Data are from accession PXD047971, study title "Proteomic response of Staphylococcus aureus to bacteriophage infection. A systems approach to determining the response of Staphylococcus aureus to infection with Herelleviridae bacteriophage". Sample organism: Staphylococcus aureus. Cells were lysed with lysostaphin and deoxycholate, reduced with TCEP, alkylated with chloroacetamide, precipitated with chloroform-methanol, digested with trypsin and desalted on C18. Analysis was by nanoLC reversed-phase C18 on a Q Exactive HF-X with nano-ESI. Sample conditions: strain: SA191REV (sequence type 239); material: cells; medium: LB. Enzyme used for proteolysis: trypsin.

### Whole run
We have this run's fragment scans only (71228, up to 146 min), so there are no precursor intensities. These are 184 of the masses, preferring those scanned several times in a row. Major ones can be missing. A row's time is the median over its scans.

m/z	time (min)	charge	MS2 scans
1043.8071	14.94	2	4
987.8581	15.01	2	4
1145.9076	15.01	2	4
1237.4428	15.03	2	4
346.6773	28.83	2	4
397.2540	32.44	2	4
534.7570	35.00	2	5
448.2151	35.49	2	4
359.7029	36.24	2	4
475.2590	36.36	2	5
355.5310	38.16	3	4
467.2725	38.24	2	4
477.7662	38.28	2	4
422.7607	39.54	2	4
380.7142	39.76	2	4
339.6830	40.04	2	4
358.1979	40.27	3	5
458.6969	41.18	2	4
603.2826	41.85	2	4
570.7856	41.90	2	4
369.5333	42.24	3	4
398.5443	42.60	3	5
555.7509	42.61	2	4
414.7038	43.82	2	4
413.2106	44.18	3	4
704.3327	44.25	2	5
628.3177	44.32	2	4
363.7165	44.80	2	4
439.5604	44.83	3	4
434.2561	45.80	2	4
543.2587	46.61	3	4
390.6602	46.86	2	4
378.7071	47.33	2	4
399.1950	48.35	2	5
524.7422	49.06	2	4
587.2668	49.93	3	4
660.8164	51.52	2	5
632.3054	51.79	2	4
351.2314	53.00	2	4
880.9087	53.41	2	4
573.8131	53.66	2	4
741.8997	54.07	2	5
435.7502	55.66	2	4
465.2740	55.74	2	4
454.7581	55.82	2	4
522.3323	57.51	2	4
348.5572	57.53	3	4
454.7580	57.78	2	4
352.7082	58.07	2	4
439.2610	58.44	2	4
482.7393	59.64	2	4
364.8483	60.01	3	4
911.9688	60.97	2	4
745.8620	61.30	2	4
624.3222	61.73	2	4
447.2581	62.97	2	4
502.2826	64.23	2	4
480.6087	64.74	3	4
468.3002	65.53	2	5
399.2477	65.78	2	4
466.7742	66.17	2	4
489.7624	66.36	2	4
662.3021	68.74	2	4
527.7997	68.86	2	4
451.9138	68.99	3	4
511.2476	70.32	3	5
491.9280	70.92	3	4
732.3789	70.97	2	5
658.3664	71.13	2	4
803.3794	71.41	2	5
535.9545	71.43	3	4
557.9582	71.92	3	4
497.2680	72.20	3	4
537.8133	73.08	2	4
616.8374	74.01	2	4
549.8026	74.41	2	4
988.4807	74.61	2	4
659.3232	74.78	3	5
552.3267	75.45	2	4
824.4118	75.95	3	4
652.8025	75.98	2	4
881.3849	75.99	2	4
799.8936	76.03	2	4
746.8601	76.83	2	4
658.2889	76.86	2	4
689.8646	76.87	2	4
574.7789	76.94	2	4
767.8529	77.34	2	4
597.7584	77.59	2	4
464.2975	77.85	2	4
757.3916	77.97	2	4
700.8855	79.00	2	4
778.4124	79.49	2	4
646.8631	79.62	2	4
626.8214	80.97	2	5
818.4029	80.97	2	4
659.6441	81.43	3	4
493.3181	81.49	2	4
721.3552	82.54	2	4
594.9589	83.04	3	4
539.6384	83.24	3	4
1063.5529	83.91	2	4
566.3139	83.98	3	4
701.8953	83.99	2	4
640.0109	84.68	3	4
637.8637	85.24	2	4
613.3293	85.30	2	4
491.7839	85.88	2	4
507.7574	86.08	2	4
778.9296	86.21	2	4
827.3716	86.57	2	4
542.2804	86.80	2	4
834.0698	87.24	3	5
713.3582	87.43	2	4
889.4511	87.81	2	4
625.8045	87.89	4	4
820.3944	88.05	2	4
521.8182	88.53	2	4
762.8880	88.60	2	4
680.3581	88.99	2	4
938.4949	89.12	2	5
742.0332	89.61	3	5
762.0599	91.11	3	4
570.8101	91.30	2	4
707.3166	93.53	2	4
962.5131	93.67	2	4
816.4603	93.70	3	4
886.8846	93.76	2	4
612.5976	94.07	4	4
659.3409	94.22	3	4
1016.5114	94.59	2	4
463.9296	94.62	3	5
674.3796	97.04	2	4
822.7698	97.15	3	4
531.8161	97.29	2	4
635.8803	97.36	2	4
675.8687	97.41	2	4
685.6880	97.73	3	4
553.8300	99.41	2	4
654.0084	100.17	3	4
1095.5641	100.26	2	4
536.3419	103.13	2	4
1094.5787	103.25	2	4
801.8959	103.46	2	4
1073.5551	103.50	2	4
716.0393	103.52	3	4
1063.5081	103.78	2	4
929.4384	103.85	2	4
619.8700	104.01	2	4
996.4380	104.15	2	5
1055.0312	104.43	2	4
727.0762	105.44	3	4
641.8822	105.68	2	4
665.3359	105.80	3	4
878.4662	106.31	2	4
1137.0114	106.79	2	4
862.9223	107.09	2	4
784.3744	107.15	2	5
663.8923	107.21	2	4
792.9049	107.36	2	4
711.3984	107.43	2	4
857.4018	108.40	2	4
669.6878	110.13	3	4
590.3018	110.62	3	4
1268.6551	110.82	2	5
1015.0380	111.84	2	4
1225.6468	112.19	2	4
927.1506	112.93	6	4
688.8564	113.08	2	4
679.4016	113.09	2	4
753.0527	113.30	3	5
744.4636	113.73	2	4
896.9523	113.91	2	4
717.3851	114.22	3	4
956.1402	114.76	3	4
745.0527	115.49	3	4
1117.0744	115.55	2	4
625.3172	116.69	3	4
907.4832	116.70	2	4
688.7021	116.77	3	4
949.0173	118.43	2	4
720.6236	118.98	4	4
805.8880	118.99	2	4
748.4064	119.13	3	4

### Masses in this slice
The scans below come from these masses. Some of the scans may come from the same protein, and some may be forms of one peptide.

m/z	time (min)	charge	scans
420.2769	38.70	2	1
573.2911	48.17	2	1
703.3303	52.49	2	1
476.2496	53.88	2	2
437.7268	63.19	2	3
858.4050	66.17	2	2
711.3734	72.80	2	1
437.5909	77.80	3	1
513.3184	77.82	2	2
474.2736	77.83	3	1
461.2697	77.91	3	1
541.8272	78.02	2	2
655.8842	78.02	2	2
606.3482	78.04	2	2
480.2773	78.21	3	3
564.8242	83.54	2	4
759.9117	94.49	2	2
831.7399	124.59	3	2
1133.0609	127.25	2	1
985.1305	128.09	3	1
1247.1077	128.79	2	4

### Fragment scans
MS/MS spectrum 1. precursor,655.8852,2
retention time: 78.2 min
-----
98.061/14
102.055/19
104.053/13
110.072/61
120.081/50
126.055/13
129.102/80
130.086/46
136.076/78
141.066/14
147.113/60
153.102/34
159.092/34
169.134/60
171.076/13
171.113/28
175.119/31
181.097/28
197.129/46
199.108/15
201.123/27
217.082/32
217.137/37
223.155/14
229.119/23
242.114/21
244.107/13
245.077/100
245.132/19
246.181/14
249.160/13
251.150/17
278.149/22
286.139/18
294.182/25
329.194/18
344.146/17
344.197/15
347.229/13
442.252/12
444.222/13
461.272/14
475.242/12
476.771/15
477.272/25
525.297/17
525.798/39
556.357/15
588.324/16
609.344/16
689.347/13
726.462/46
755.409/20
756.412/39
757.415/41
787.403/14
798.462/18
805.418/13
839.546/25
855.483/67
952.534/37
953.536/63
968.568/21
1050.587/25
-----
Labelled peaks: 175.12 y1; 329.19 y3; 556.36 y5; 726.46 y7; 839.55 y8; 229.12 b2; 286.14 b3; 755.41 b7; 201.12 a2; 102.06 Imm-E; 159.09 Imm-W
Rank 1: VEGWIAVVKPGR
Chance of being right: 0.80
Alternative assignments: -
Source protein: Large ribosomal subunit protein uL16 (rplP, Q99S28), if the peptide is right

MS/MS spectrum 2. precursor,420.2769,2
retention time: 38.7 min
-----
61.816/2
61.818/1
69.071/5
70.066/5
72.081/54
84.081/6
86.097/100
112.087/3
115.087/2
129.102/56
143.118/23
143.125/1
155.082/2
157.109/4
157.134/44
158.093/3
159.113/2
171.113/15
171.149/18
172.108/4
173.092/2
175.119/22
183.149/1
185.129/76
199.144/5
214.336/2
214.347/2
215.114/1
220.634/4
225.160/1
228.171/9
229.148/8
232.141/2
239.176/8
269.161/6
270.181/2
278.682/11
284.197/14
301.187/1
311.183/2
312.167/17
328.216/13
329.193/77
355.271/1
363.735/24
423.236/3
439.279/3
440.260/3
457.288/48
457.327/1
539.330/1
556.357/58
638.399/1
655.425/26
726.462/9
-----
Labelled peaks: 175.12 y1; 232.14 y2; 329.19 y3; 457.29 y4; 229.15 y4++; 556.36 y5; 278.68 y5++; 655.43 y6; 328.22 y6++; 726.46 y7; 363.74 y7++; 185.13 b2; 284.20 b3; 157.11 y1-H2O; 158.09 y1-NH3; 215.11 y2-NH3; 311.18 y3-H2O; 312.17 y3-NH3; 439.28 y4-H2O; 440.26 y4-NH3; 220.63 y4-NH3++; 539.33 y5-NH3; 638.40 y6-NH3; 157.13 a2; 143.12 internal-AV-CO; 155.08 internal-PG; 171.11 internal-AV; 171.15 internal-VV-CO; 199.14 internal-VV; 228.17 internal-VK; 270.18 internal-AVV; 70.07 Imm-P; 72.08 Imm-V; 84.08 Imm-K-NH3; 86.10 Imm-L/I; 112.09 Imm-R-NH3
Rank 1: IAVVKPGR
Chance of being right: 0.99
Alternative assignments: -
Source protein: Large ribosomal subunit protein uL16 (rplP, Q99S28)

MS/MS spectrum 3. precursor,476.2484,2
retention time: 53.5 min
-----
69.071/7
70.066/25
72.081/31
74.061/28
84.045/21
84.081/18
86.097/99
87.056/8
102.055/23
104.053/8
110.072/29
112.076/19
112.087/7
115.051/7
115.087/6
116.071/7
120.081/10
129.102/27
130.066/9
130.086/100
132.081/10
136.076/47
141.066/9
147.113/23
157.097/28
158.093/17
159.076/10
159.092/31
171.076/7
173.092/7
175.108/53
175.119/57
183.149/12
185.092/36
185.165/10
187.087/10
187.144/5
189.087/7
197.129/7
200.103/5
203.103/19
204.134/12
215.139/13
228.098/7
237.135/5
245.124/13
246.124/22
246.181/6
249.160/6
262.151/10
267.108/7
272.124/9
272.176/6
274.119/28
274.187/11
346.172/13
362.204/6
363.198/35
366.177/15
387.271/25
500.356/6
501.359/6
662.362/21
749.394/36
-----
Labelled peaks: 175.12 y1; 262.15 y2; 363.20 y3; 662.36 y5; 749.39 y6; 203.10 b2; 158.09 y1-NH3; 245.12 y2-NH3; 346.17 y3-NH3; 185.09 b2-H2O; 272.12 b3-H2O; 74.06 a1; 175.11 a2; 86.10 Imm-L/I; 112.09 Imm-R-NH3; 159.09 Imm-W
Rank 1: TTSWITSR
Chance of being right: 0.98
Alternative assignments: -
Source protein: Large ribosomal subunit protein uL16 (rplP, Q99S28)

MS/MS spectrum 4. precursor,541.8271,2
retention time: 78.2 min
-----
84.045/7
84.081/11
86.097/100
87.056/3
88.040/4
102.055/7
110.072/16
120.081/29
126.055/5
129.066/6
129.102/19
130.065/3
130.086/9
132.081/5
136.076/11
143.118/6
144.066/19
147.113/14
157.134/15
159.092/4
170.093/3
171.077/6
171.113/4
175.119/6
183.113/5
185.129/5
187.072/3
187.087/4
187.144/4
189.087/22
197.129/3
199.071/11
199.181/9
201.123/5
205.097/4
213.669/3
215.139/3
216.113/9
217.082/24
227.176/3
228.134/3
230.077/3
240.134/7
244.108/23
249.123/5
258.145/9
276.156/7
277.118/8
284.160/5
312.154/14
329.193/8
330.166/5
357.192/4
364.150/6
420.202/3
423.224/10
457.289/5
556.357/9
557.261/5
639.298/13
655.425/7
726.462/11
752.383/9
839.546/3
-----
Compared with scan 2, this peptide measures about 243.10 Da heavier. The peaks in common include that scan's y1, y3, y4, y5, y6 and y7.
Labelled peaks: 175.12 y1; 329.19 y3; 457.29 y4; 556.36 y5; 655.43 y6; 726.46 y7; 839.55 y8; 244.11 b2; 357.19 b3; 216.11 a2; 84.08 Imm-K-NH3; 86.10 Imm-L/I; 159.09 Imm-W
Rank 1: GWIAVVKPGR
Chance of being right: 0.99
Alternative assignments: -
Source protein: Large ribosomal subunit protein uL16 (rplP, Q99S28)

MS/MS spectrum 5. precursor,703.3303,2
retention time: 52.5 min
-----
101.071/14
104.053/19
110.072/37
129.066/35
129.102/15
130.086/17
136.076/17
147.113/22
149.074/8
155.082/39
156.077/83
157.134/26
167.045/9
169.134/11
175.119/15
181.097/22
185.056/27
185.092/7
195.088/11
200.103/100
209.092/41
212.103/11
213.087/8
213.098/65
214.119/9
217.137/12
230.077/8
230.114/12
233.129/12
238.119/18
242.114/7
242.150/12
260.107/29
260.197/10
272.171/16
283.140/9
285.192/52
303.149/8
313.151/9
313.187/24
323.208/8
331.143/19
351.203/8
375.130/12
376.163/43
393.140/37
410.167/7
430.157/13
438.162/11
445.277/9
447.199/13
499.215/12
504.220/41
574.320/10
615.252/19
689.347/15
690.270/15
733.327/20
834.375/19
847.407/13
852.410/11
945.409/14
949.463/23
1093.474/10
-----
Labelled peaks: 156.08 y1; 213.10 y2; 376.16 y3; 447.20 y4; 504.22 y5; 733.33 y7; 834.38 y8; 1093.47 y10; 129.07 b2; 200.10 b3; 313.19 b4; 195.09 y2-H2O; 615.25 y6-NH3; 945.41 y9-NH3; 101.07 a2; 285.19 a4; 212.10 internal-QT-H2O; 230.11 internal-QT; 242.15 internal-GAI; 260.11 internal-MQ; 104.05 Imm-M; 110.07 Imm-H; 136.08 Imm-Y
Rank 1: AGAIMQTTQGAYGH
Chance of being right: 0.99
Alternative assignments: -
Source protein: Staphylococcal secretory antigen ssaA2 (ssaA2, Q99RX4)

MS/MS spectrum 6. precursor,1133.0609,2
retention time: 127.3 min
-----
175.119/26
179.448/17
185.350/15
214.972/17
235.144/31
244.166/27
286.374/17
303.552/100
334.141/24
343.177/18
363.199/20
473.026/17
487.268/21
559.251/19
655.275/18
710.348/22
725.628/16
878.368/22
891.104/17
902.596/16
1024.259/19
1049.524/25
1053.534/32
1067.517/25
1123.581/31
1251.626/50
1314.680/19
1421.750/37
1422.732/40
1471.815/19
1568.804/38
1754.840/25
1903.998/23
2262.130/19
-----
Labelled peaks: 175.12 y1; 363.20 y3; 1123.58 y10; 1251.63 y11; 1421.75 y13; 1568.80 y14; 1754.84 y16; 235.14 a2; 334.14 internal-FGE
Rank 1: YVTFGEFGLQATTTSWITSR
Chance of being right: 0.90
Alternative assignments: -
Source protein: Large ribosomal subunit protein uL16 (rplP, Q99S28)

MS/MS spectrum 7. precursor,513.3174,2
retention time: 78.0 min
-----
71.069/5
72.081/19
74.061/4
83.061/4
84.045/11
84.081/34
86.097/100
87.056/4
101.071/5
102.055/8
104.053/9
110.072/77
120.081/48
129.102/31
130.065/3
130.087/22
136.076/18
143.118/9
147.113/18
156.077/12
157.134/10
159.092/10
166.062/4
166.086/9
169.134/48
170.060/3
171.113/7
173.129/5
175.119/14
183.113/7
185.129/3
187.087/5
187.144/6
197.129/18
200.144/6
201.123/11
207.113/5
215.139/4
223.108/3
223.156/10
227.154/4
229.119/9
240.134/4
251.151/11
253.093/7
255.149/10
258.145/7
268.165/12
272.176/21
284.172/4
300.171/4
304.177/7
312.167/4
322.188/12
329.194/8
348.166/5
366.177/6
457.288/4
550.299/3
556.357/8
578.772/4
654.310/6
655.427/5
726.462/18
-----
Compared with scan 4, this peptide measures about 57.02 Da lighter. Shared peaks include scan 4's y1, y3, y4, y5, y6 and y7. Shifted by that mass: scan 4's b3 to 300.17 (b2 here).
Labelled peaks: 175.12 y1; 329.19 y3; 457.29 y4; 556.36 y5; 655.43 y6; 726.46 y7; 300.17 b2; 312.17 y3-NH3; 272.18 a2; 72.08 Imm-V; 84.08 Imm-K-NH3; 86.10 Imm-L/I; 159.09 Imm-W
Rank 1: WIAVVKPGR
Chance of being right: 0.90
Alternative assignments: -
Source protein: Large ribosomal subunit protein uL16 (rplP, Q99S28)

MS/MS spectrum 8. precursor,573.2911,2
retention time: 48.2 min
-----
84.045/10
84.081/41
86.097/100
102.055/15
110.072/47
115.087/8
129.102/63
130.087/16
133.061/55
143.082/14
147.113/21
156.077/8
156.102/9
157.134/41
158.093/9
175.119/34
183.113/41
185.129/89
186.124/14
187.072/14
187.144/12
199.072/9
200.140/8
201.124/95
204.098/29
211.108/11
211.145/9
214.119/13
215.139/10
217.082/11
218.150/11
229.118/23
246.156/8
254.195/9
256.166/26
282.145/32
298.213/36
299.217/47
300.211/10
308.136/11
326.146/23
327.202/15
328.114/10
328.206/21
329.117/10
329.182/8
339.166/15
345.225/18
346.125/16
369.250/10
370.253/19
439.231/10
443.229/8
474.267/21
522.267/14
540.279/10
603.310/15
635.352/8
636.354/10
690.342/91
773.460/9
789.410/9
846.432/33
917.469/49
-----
Labelled peaks: 175.12 y1; 246.16 y2; 345.23 y3; 474.27 y4; 603.31 y5; 690.34 y6; 789.41 y7; 846.43 y8; 917.47 y9; 229.12 b2; 158.09 y1-NH3; 211.11 b2-H2O; 282.15 b3-H2O; 339.17 b4-H2O; 102.06 a1; 201.12 a2; 327.20 internal-VAGV; 328.11 internal-SEE-H2O; 346.13 internal-SEE; 84.05 Imm-E-H2O
Rank 1: EVAGVSEEVAR
Chance of being right: 0.99
Alternative assignments: -
Source protein: Large ribosomal subunit protein uL16 (rplP, Q99S28)

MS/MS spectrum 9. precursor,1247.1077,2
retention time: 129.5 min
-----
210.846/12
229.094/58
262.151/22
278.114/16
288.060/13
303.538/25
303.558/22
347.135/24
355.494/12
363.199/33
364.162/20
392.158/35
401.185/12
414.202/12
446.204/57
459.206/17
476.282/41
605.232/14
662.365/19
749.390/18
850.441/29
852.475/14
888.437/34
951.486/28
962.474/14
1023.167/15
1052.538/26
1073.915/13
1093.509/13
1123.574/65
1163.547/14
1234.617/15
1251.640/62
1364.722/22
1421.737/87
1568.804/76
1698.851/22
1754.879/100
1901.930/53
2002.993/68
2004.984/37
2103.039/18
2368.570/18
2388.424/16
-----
Against scan 6, the neutral mass is about 228.09 Da heavier. Shared peaks include that scan's y3, y10, y11, y13 and y14.
Labelled peaks: 262.15 y2; 363.20 y3; 476.28 y4; 662.37 y5; 749.39 y6; 850.44 y7; 951.49 y8; 1052.54 y9; 1123.57 y10; 1251.64 y11; 1364.72 y12; 1421.74 y13; 1568.80 y14; 1754.88 y16; 1901.93 y17; 2002.99 y18; 229.09 b3; 392.16 b4; 1234.62 y11-NH3; 364.16 a4; 278.11 internal-NY
Rank 1: GGNYVTFGEFGLQATTTSWITSR
Chance of being right: 0.99
Alternative assignments: -
Source protein: Large ribosomal subunit protein uL16 (rplP, Q99S28)

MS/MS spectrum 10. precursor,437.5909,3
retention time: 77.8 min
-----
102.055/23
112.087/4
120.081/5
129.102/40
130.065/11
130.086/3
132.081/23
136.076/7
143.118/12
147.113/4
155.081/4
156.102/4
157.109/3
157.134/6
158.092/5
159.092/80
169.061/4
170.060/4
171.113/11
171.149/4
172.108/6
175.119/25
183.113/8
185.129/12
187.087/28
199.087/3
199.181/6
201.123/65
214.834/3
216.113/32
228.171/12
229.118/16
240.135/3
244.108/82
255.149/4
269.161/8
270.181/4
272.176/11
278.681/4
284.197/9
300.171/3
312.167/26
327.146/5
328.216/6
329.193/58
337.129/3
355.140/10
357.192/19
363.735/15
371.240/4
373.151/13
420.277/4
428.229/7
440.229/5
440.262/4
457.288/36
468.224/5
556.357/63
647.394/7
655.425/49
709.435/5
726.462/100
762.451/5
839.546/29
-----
Compared with scan 4, the neutral mass is about 228.11 Da heavier. Recurring here: scan 4's y1, y3, y4, y5, y6, y7 and y8.
Labelled peaks: 175.12 y1; 329.19 y3; 457.29 y4; 556.36 y5; 278.68 y5++; 655.43 y6; 328.22 y6++; 726.46 y7; 363.74 y7++; 839.55 y8; 420.28 y8++; 229.12 b2; 157.11 y1-H2O; 158.09 y1-NH3; 312.17 y3-NH3; 440.26 y4-NH3; 709.44 y7-NH3; 201.12 a2; 143.12 internal-AV-CO; 155.08 internal-PG; 157.13 internal-IA-CO; 171.11 internal-AV; 185.13 internal-IA; 216.11 internal-GW-CO; 228.17 internal-VK; 244.11 internal-GW; 270.18 internal-AVV; 272.18 internal-WI-CO; 284.20 internal-IAV; 300.17 internal-WI; 355.14 internal-EGW-H2O; 357.19 internal-GWI; 373.15 internal-EGW; 428.23 internal-GWIA; 102.06 Imm-E; 112.09 Imm-R-NH3; 159.09 Imm-W
Rank 1: VEGWIAVVKPGR
Chance of being right: 0.99
Alternative assignments: -
Source protein: Large ribosomal subunit protein uL16 (rplP, Q99S28)

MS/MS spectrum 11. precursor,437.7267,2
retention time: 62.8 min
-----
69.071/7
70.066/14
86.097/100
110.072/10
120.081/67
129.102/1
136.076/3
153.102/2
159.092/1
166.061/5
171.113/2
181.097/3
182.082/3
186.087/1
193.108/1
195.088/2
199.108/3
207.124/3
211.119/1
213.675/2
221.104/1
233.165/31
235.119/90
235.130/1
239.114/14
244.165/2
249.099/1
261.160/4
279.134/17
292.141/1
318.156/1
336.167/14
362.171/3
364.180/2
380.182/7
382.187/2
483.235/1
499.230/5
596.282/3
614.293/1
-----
Labelled peaks: 182.08 y1; 279.13 y2; 380.18 y3; 614.29 y5; 261.16 b2; 362.17 y3-H2O; 499.23 y4-H2O; 596.28 y5-H2O; 233.17 a2; 171.11 internal-TP-CO; 181.10 internal-TP-H2O; 199.11 internal-TP; 207.12 internal-PH-CO; 211.12 internal-HT-CO; 221.10 internal-HT-H2O; 235.12 internal-PH; 239.11 internal-HT; 318.16 internal-PHT-H2O; 336.17 internal-PHT; 382.19 internal-FPH; 483.24 internal-FPHT; 70.07 Imm-P; 86.10 Imm-L/I; 110.07 Imm-H; 120.08 Imm-F; 136.08 Imm-Y
Rank 1: IFPHTPY
Chance of being right: 0.25
Alternative assignments: -
Source protein: Large ribosomal subunit protein uL16 (rplP, Q99S28), if the peptide is right

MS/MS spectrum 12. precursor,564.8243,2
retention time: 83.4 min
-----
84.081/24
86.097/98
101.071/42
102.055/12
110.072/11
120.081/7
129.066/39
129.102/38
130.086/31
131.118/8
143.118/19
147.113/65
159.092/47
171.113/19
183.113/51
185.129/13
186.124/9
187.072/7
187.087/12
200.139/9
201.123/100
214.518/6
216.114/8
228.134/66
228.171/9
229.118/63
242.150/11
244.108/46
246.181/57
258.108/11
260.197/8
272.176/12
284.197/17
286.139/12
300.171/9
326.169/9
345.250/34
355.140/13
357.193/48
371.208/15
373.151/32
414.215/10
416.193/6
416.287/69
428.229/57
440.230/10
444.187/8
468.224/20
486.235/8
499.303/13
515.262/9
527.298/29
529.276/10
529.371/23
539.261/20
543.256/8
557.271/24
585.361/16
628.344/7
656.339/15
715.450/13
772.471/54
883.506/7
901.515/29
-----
Labelled peaks: 147.11 y1; 246.18 y2; 345.25 y3; 416.29 y4; 529.37 y5; 715.45 y6; 772.47 y7; 901.52 y8; 129.07 b2; 228.13 b3; 129.10 y1-H2O; 130.09 y1-NH3; 228.17 y2-H2O; 883.51 y8-H2O; 101.07 a2; 200.14 a3; 143.12 internal-AV-CO; 171.11 internal-AV; 185.13 internal-IA; 187.07 internal-EG; 201.12 internal-VE-CO; 216.11 internal-GW-CO; 229.12 internal-VE; 244.11 internal-GW; 272.18 internal-WI-CO; 284.20 internal-IAV; 286.14 internal-VEG; 300.17 internal-WI; 355.14 internal-EGW-H2O; 357.19 internal-GWI; 371.21 internal-WIA; 373.15 internal-EGW; 428.23 internal-GWIA; 486.24 internal-EGWI; 84.08 Imm-K-NH3; 86.10 Imm-L/I; 102.06 Imm-E; 159.09 Imm-W
Rank 1: GAVEGWIAVVK
Chance of being right: 0.99
Alternative assignments: -
Source protein: Large ribosomal subunit protein uL16 (rplP, Q99S28)

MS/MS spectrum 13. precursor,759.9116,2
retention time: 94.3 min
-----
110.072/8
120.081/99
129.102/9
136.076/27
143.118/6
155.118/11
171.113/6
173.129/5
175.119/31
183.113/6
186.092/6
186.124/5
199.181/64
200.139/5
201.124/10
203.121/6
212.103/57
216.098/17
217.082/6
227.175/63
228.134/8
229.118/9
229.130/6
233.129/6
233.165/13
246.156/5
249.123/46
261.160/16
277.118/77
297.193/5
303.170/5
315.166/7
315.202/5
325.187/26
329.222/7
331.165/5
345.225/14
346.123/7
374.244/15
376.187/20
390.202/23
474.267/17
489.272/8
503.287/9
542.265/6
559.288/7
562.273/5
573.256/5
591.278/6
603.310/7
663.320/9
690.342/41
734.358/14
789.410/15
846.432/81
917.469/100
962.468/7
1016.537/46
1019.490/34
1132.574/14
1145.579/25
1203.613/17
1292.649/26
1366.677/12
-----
Relative to scan 8, the neutral mass is about 373.24 Da heavier. Recurring here: that scan's y2, y3, y4, y5, y6, y7, y8 and y9.
Labelled peaks: 175.12 y1; 246.16 y2; 345.23 y3; 474.27 y4; 603.31 y5; 690.34 y6; 789.41 y7; 846.43 y8; 917.47 y9; 1016.54 y10; 1145.58 y11; 1292.65 y12; 227.18 b2; 374.24 b3; 503.29 b4; 229.13 y2-NH3; 199.18 a2; 143.12 internal-VA-CO; 171.11 internal-VA; 201.12 internal-EV-CO; 217.08 internal-SE; 228.13 internal-VAG; 229.12 internal-EV; 233.17 internal-LF-CO; 249.12 internal-FE-CO; 261.16 internal-LF; 277.12 internal-FE; 315.17 internal-AGVS; 346.12 internal-SEE; 376.19 internal-FEV; 390.20 internal-LFE; 489.27 internal-LFEV; 120.08 Imm-F
Rank 1: ILFEVAGVSEEVAR
Chance of being right: 0.99
Alternative assignments: -
Source protein: Large ribosomal subunit protein uL16 (rplP, Q99S28)

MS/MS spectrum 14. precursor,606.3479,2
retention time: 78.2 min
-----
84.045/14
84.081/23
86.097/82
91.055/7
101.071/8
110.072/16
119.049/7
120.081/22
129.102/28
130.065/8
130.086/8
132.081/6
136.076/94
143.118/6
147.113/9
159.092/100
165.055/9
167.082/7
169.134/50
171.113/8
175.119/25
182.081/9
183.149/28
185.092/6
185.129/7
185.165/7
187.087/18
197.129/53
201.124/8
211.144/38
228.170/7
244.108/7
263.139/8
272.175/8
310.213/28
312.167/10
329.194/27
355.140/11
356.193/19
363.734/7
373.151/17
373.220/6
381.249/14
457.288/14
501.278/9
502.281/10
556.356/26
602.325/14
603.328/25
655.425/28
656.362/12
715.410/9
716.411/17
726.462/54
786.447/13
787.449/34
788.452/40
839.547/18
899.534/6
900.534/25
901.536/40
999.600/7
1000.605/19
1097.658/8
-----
Against scan 10, this peptide measures about 99.07 Da lighter. Recurring here: that scan's y1, y3, y4, y5, y6, y7, y7++ and y8.
Labelled peaks: 175.12 y1; 329.19 y3; 457.29 y4; 556.36 y5; 655.43 y6; 726.46 y7; 363.73 y7++; 839.55 y8; 373.15 b3; 312.17 y3-NH3; 355.14 b3-H2O; 84.05 Imm-E-H2O; 84.08 Imm-K-NH3; 86.10 Imm-L/I; 159.09 Imm-W
Rank 1: EGWIAVVKPGR
Chance of being right: 0.99
Alternative assignments: -
Source protein: Large ribosomal subunit protein uL16 (rplP, Q99S28)

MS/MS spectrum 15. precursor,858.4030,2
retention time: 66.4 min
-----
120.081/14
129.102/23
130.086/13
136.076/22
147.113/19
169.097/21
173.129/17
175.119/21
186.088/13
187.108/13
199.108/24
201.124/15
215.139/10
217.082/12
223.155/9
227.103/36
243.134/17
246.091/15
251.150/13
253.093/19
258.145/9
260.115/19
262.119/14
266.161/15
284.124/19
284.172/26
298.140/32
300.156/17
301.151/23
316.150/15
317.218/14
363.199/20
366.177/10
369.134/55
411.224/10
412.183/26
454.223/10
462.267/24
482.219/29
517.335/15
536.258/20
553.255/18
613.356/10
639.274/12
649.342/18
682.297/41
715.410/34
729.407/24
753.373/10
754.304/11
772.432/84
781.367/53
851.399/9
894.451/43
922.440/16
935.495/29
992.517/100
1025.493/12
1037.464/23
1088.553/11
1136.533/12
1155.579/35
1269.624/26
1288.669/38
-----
Labelled peaks: 175.12 y1; 363.20 y3; 462.27 y4; 715.41 y7; 772.43 y8; 935.50 y9; 992.52 y10; 1155.58 y11; 1269.62 y12; 187.11 b2; 316.15 b3; 169.10 b2-H2O; 298.14 b3-H2O; 136.08 Imm-Y
Rank 1: VSEMNYGYGPGVVTSR
Chance of being right: 0.99
Alternative assignments: -
Source protein: Staphylococcal secretory antigen ssaA2 (ssaA2, Q99RX4)

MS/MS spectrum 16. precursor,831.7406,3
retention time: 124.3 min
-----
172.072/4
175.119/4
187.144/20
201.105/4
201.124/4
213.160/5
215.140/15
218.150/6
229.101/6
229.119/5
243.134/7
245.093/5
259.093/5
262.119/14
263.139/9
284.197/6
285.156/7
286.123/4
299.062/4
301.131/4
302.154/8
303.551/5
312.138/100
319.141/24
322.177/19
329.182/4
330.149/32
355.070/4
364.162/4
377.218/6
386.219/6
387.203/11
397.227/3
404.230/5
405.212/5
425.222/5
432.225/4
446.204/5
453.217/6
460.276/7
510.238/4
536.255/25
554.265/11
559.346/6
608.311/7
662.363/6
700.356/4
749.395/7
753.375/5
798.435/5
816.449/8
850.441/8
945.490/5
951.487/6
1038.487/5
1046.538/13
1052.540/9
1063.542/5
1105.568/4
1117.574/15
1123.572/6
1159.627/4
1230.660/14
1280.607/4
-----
The same neutral mass as scan 9, at another charge, but 5 min earlier. Recurring here: scan 9's y5, y6, y7, y8, y9 and y10.
Labelled peaks: 175.12 y1; 662.36 y5; 749.40 y6; 850.44 y7; 951.49 y8; 1052.54 y9; 1123.57 y10; 1105.57 y10-H2O
Rank 1: GGNYVTFGEFGLQATTTSWITSR
Chance of being right: 0.90
Alternative assignments: -
Source protein: Large ribosomal subunit protein uL16 (rplP, Q99S28)
Likely co-fragmented peptide: FNGILATEGAEVLEAK, charge 2, m/z 831.44; its peaks: 218.15 y2; 262.12 b2; 319.14 b3; 432.23 b4; 460.28 y4; 559.35 y5; 816.45 y8; 945.49 y9; 1046.54 y10; 1117.57 y11; 1230.66 y12

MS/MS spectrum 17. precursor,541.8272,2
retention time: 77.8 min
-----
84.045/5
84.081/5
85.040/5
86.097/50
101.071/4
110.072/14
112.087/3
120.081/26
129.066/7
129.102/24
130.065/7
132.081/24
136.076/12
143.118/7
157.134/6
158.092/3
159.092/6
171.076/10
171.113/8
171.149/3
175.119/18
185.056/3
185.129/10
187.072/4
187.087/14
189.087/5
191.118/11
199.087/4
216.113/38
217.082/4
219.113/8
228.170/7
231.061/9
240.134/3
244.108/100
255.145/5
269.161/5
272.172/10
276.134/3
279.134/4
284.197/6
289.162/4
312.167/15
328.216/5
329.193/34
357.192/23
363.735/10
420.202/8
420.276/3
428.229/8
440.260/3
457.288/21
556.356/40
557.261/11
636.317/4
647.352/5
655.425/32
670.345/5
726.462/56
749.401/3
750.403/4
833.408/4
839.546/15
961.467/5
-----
Same precursor as scan 4 and at about the same time. The peaks in common include scan 4's b3, y1, y3, y4, y5, y6, y7 and y8.
Labelled peaks: 175.12 y1; 329.19 y3; 457.29 y4; 556.36 y5; 655.43 y6; 328.22 y6++; 726.46 y7; 363.74 y7++; 839.55 y8; 420.28 y8++; 244.11 b2; 357.19 b3; 428.23 b4; 158.09 y1-NH3; 312.17 y3-NH3; 440.26 y4-NH3; 216.11 a2; 143.12 internal-AV-CO; 157.13 internal-IA-CO; 171.11 internal-AV; 185.13 internal-IA; 228.17 internal-VK; 284.20 internal-IAV; 84.08 Imm-K-NH3; 86.10 Imm-L/I; 112.09 Imm-R-NH3; 159.09 Imm-W
Rank 1: GWIAVVKPGR
Chance of being right: 0.98
Alternative assignments: -
Source protein: Large ribosomal subunit protein uL16 (rplP, Q99S28)

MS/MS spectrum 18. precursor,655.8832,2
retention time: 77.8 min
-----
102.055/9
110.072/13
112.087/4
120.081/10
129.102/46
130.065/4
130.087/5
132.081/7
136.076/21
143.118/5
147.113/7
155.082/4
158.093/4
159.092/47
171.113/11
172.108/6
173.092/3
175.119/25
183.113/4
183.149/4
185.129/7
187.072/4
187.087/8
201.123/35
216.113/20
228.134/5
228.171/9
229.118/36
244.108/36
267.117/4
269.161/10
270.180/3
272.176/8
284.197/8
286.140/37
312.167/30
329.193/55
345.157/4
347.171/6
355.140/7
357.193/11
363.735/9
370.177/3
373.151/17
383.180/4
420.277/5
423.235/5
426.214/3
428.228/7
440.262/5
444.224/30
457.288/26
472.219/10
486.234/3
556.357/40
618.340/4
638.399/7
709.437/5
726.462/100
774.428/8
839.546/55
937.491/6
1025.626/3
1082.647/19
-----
The same neutral mass as scan 10, at another charge and at about the same time. Shared peaks include that scan's y1, y3, y4, y5, y7, y7++, y8 and y8++.
Labelled peaks: 175.12 y1; 329.19 y3; 457.29 y4; 556.36 y5; 726.46 y7; 363.74 y7++; 839.55 y8; 420.28 y8++; 1025.63 y9; 1082.65 y10; 229.12 b2; 286.14 b3; 472.22 b4; 158.09 y1-NH3; 312.17 y3-NH3; 440.26 y4-NH3; 638.40 y6-NH3; 709.44 y7-NH3; 201.12 a2; 444.22 a4; 143.12 internal-AV-CO; 155.08 internal-PG; 171.11 internal-AV; 185.13 internal-IA; 187.07 internal-EG; 216.11 internal-GW-CO; 228.17 internal-VK; 244.11 internal-GW; 270.18 internal-AVV; 284.20 internal-IAV; 355.14 internal-EGW-H2O; 357.19 internal-GWI; 373.15 internal-EGW; 428.23 internal-GWIA; 486.23 internal-EGWI; 102.06 Imm-E; 112.09 Imm-R-NH3; 159.09 Imm-W
Rank 1: VEGWIAVVKPGR
Chance of being right: 0.99
Alternative assignments: -
Source protein: Large ribosomal subunit protein uL16 (rplP, Q99S28)

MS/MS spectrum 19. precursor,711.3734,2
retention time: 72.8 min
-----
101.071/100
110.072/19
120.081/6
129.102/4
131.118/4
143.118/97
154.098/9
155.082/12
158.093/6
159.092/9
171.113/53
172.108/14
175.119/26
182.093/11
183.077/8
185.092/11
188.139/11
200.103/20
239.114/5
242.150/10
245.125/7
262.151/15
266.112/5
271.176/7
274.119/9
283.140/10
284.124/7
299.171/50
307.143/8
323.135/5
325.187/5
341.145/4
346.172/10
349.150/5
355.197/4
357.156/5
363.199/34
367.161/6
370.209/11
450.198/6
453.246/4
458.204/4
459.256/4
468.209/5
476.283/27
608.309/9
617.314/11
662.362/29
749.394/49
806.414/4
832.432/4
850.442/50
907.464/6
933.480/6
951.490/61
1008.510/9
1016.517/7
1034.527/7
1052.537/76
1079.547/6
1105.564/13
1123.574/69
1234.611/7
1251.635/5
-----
Relative to scan 3, the neutral mass is about 470.25 Da heavier. Recurring here: that scan's y1, y2, y3, y5 and y6.
Labelled peaks: 175.12 y1; 262.15 y2; 363.20 y3; 476.28 y4; 662.36 y5; 749.39 y6; 850.44 y7; 951.49 y8; 1052.54 y9; 1123.57 y10; 1251.64 y11; 171.11 b2; 299.17 b3; 370.21 b4; 158.09 y1-NH3; 245.13 y2-NH3; 346.17 y3-NH3; 459.26 y4-NH3; 832.43 y7-H2O; 933.48 y8-H2O; 1034.53 y9-H2O; 1105.56 y10-H2O; 1234.61 y11-NH3; 617.31 y11-H2O++; 453.25 b5-H2O; 143.12 a2; 271.18 a3; 172.11 internal-QA-CO; 200.10 internal-QA; 242.15 internal-LQ; 274.12 internal-SW; 101.07 Imm-Q; 159.09 Imm-W
Rank 1: GLQATTTSWITSR
Chance of being right: 0.99
Alternative assignments: -
Source protein: Large ribosomal subunit protein uL16 (rplP, Q99S28)

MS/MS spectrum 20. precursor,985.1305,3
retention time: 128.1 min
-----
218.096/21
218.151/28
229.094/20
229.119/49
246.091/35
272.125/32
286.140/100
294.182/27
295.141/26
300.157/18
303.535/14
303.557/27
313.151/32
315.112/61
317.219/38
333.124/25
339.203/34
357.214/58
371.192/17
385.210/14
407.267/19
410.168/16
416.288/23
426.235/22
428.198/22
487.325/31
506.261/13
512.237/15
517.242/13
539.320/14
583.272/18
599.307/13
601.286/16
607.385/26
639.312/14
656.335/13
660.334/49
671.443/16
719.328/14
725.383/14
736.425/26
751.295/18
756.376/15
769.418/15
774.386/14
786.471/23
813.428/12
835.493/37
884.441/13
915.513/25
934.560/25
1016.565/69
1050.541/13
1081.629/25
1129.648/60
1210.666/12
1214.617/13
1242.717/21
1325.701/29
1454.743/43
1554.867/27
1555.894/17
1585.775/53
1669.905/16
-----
Labelled peaks: none made
Rank 1: unknown

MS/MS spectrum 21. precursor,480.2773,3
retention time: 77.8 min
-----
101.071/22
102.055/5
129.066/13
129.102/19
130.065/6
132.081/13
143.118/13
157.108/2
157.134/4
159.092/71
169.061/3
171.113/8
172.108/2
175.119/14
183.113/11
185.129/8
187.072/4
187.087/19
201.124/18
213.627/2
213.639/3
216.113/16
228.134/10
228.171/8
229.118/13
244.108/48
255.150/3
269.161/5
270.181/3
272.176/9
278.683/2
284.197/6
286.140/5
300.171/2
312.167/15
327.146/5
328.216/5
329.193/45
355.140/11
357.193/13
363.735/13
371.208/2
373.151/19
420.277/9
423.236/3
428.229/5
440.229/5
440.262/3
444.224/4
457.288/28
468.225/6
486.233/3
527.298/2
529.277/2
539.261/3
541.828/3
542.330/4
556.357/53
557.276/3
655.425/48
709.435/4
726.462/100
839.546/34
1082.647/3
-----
Compared with scan 18, the neutral mass is about 128.06 Da heavier. Recurring here: that scan's y3, y4, y5, y7, y7++, y8, y8++ and y10.
Labelled peaks: 175.12 y1; 329.19 y3; 457.29 y4; 556.36 y5; 278.68 y5++; 655.43 y6; 328.22 y6++; 726.46 y7; 363.74 y7++; 839.55 y8; 420.28 y8++; 1082.65 y10; 541.83 y10++; 129.07 b2; 228.13 b3; 157.11 y1-H2O; 312.17 y3-NH3; 440.26 y4-NH3; 709.44 y7-NH3; 101.07 a2; 143.12 internal-AV-CO; 157.13 internal-IA-CO; 169.06 internal-EG-H2O; 171.11 internal-AV; 185.13 internal-IA; 187.07 internal-EG; 201.12 internal-VE-CO; 216.11 internal-GW-CO; 228.17 internal-VK; 229.12 internal-VE; 244.11 internal-GW; 270.18 internal-AVV; 272.18 internal-WI-CO; 284.20 internal-IAV; 286.14 internal-VEG; 300.17 internal-WI; 355.14 internal-EGW-H2O; 357.19 internal-GWI; 371.21 internal-WIA; 373.15 internal-EGW; 428.23 internal-GWIA; 486.23 internal-EGWI; 102.06 Imm-E; 159.09 Imm-W; 542.33 y10++ isotope
Rank 1: GAVEGWIAVVKPGR
Chance of being right: 0.99
Alternative assignments: -
Source protein: Large ribosomal subunit protein uL16 (rplP, Q99S28)

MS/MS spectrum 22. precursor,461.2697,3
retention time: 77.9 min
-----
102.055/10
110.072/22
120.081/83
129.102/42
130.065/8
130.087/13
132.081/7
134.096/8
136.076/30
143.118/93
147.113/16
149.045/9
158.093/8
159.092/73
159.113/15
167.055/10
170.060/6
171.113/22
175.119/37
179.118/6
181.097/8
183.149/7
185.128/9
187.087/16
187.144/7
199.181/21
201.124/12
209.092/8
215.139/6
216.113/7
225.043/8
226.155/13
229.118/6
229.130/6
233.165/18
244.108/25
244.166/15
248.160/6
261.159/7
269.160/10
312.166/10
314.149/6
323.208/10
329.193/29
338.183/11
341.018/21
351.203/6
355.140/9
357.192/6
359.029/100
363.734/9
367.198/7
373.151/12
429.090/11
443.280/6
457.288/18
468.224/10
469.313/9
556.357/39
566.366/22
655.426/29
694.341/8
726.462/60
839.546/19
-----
Compared with scan 21, the neutral mass is about 57.02 Da lighter. Recurring here: scan 21's y1, y3, y4, y5, y6, y7, y7++ and y8. Shifted by that mass: scan 21's b3 to 171.11 (b2 here).
Labelled peaks: 175.12 y1; 329.19 y3; 457.29 y4; 556.36 y5; 655.43 y6; 726.46 y7; 363.73 y7++; 839.55 y8; 171.11 b2; 158.09 y1-NH3; 312.17 y3-NH3; 143.12 a2; 355.14 internal-EGW-H2O; 357.19 internal-GWI; 373.15 internal-EGW; 102.06 Imm-E; 159.09 Imm-W
Rank 1: AVEGWIAVVKPGR
Chance of being right: 0.99
Alternative assignments: -
Source protein: Large ribosomal subunit protein uL16 (rplP, Q99S28)

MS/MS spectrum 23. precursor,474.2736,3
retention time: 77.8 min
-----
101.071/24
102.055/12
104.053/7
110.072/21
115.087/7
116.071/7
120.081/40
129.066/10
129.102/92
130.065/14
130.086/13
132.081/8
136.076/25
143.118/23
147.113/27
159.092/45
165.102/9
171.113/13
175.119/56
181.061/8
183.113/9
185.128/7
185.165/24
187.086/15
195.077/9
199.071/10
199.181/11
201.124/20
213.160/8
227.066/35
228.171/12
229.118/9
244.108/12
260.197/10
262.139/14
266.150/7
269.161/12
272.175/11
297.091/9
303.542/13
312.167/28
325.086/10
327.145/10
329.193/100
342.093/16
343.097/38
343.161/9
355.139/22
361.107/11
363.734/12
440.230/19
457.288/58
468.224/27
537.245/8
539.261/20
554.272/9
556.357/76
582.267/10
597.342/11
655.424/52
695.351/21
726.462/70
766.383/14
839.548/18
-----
Compared with scan 21, this peptide measures about 18.01 Da lighter. Shared peaks include scan 21's y1, y3, y4, y5, y6, y7, y7++ and y8.
Labelled peaks: 175.12 y1; 329.19 y3; 165.10 y3++; 457.29 y4; 556.36 y5; 655.42 y6; 726.46 y7; 363.73 y7++; 839.55 y8; 597.34 y11++; 129.07 b2; 582.27 b6; 695.35 b7; 766.38 b8; 312.17 y3-NH3; 101.07 a2; 554.27 a6; 143.12 internal-AV-CO; 171.11 internal-AV; 185.13 internal-IA; 228.17 internal-VK; 244.11 internal-GW; 355.14 internal-E(-18.01)GW; 468.22 internal-E(-18.01)GWI; 159.09 Imm-W
Rank 1: GAVE(-18.01)GWIAVVKPGR
Chance of being right: 0.85
Alternative assignments: -
Source protein: Large ribosomal subunit protein uL16 (rplP, Q99S28)

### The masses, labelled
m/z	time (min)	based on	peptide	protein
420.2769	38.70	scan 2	IAVVKPGR	rplP
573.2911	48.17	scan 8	EVAGVSEEVAR	rplP
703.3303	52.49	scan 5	AGAIMQTTQGAYGH	ssaA2
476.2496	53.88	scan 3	TTSWITSR	rplP
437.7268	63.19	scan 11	IFPHTPY (only a guess)	rplP, if the peptide is right
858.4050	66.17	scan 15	VSEMNYGYGPGVVTSR	ssaA2
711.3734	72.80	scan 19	GLQATTTSWITSR	rplP
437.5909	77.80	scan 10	VEGWIAVVKPGR	rplP
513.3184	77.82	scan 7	WIAVVKPGR	rplP
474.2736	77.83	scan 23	GAVE(-18.01)GWIAVVKPGR	rplP
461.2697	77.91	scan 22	AVEGWIAVVKPGR	rplP
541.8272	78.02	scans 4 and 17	GWIAVVKPGR	rplP
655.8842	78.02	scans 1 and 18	VEGWIAVVKPGR	rplP
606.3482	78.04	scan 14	EGWIAVVKPGR	rplP
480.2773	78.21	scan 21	GAVEGWIAVVKPGR	rplP
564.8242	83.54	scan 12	GAVEGWIAVVK	rplP
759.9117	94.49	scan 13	ILFEVAGVSEEVAR	rplP
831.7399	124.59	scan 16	GGNYVTFGEFGLQATTTSWITSR	rplP
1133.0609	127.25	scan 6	YVTFGEFGLQATTTSWITSR	rplP
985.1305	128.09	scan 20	unknown	-
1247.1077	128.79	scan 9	GGNYVTFGEFGLQATTTSWITSR	rplP

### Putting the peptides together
- Scans 2, 3, 4, 6, 7, 8, 9, 10, 12, 13, 14, 16, 17, 18, 19, 21, 22 and 23: 14 peptides of Large ribosomal subunit protein uL16 (rplP, Q99S28). These scans cover residues 23-45 and 88-115 of its 144 residues. Scans 1 and 11 may belong here too.
- Scans 5 and 15: 2 peptides of Staphylococcal secretory antigen ssaA2 (ssaA2, Q99RX4). These scans cover residues 210-223 and 238-253 of its 267 residues.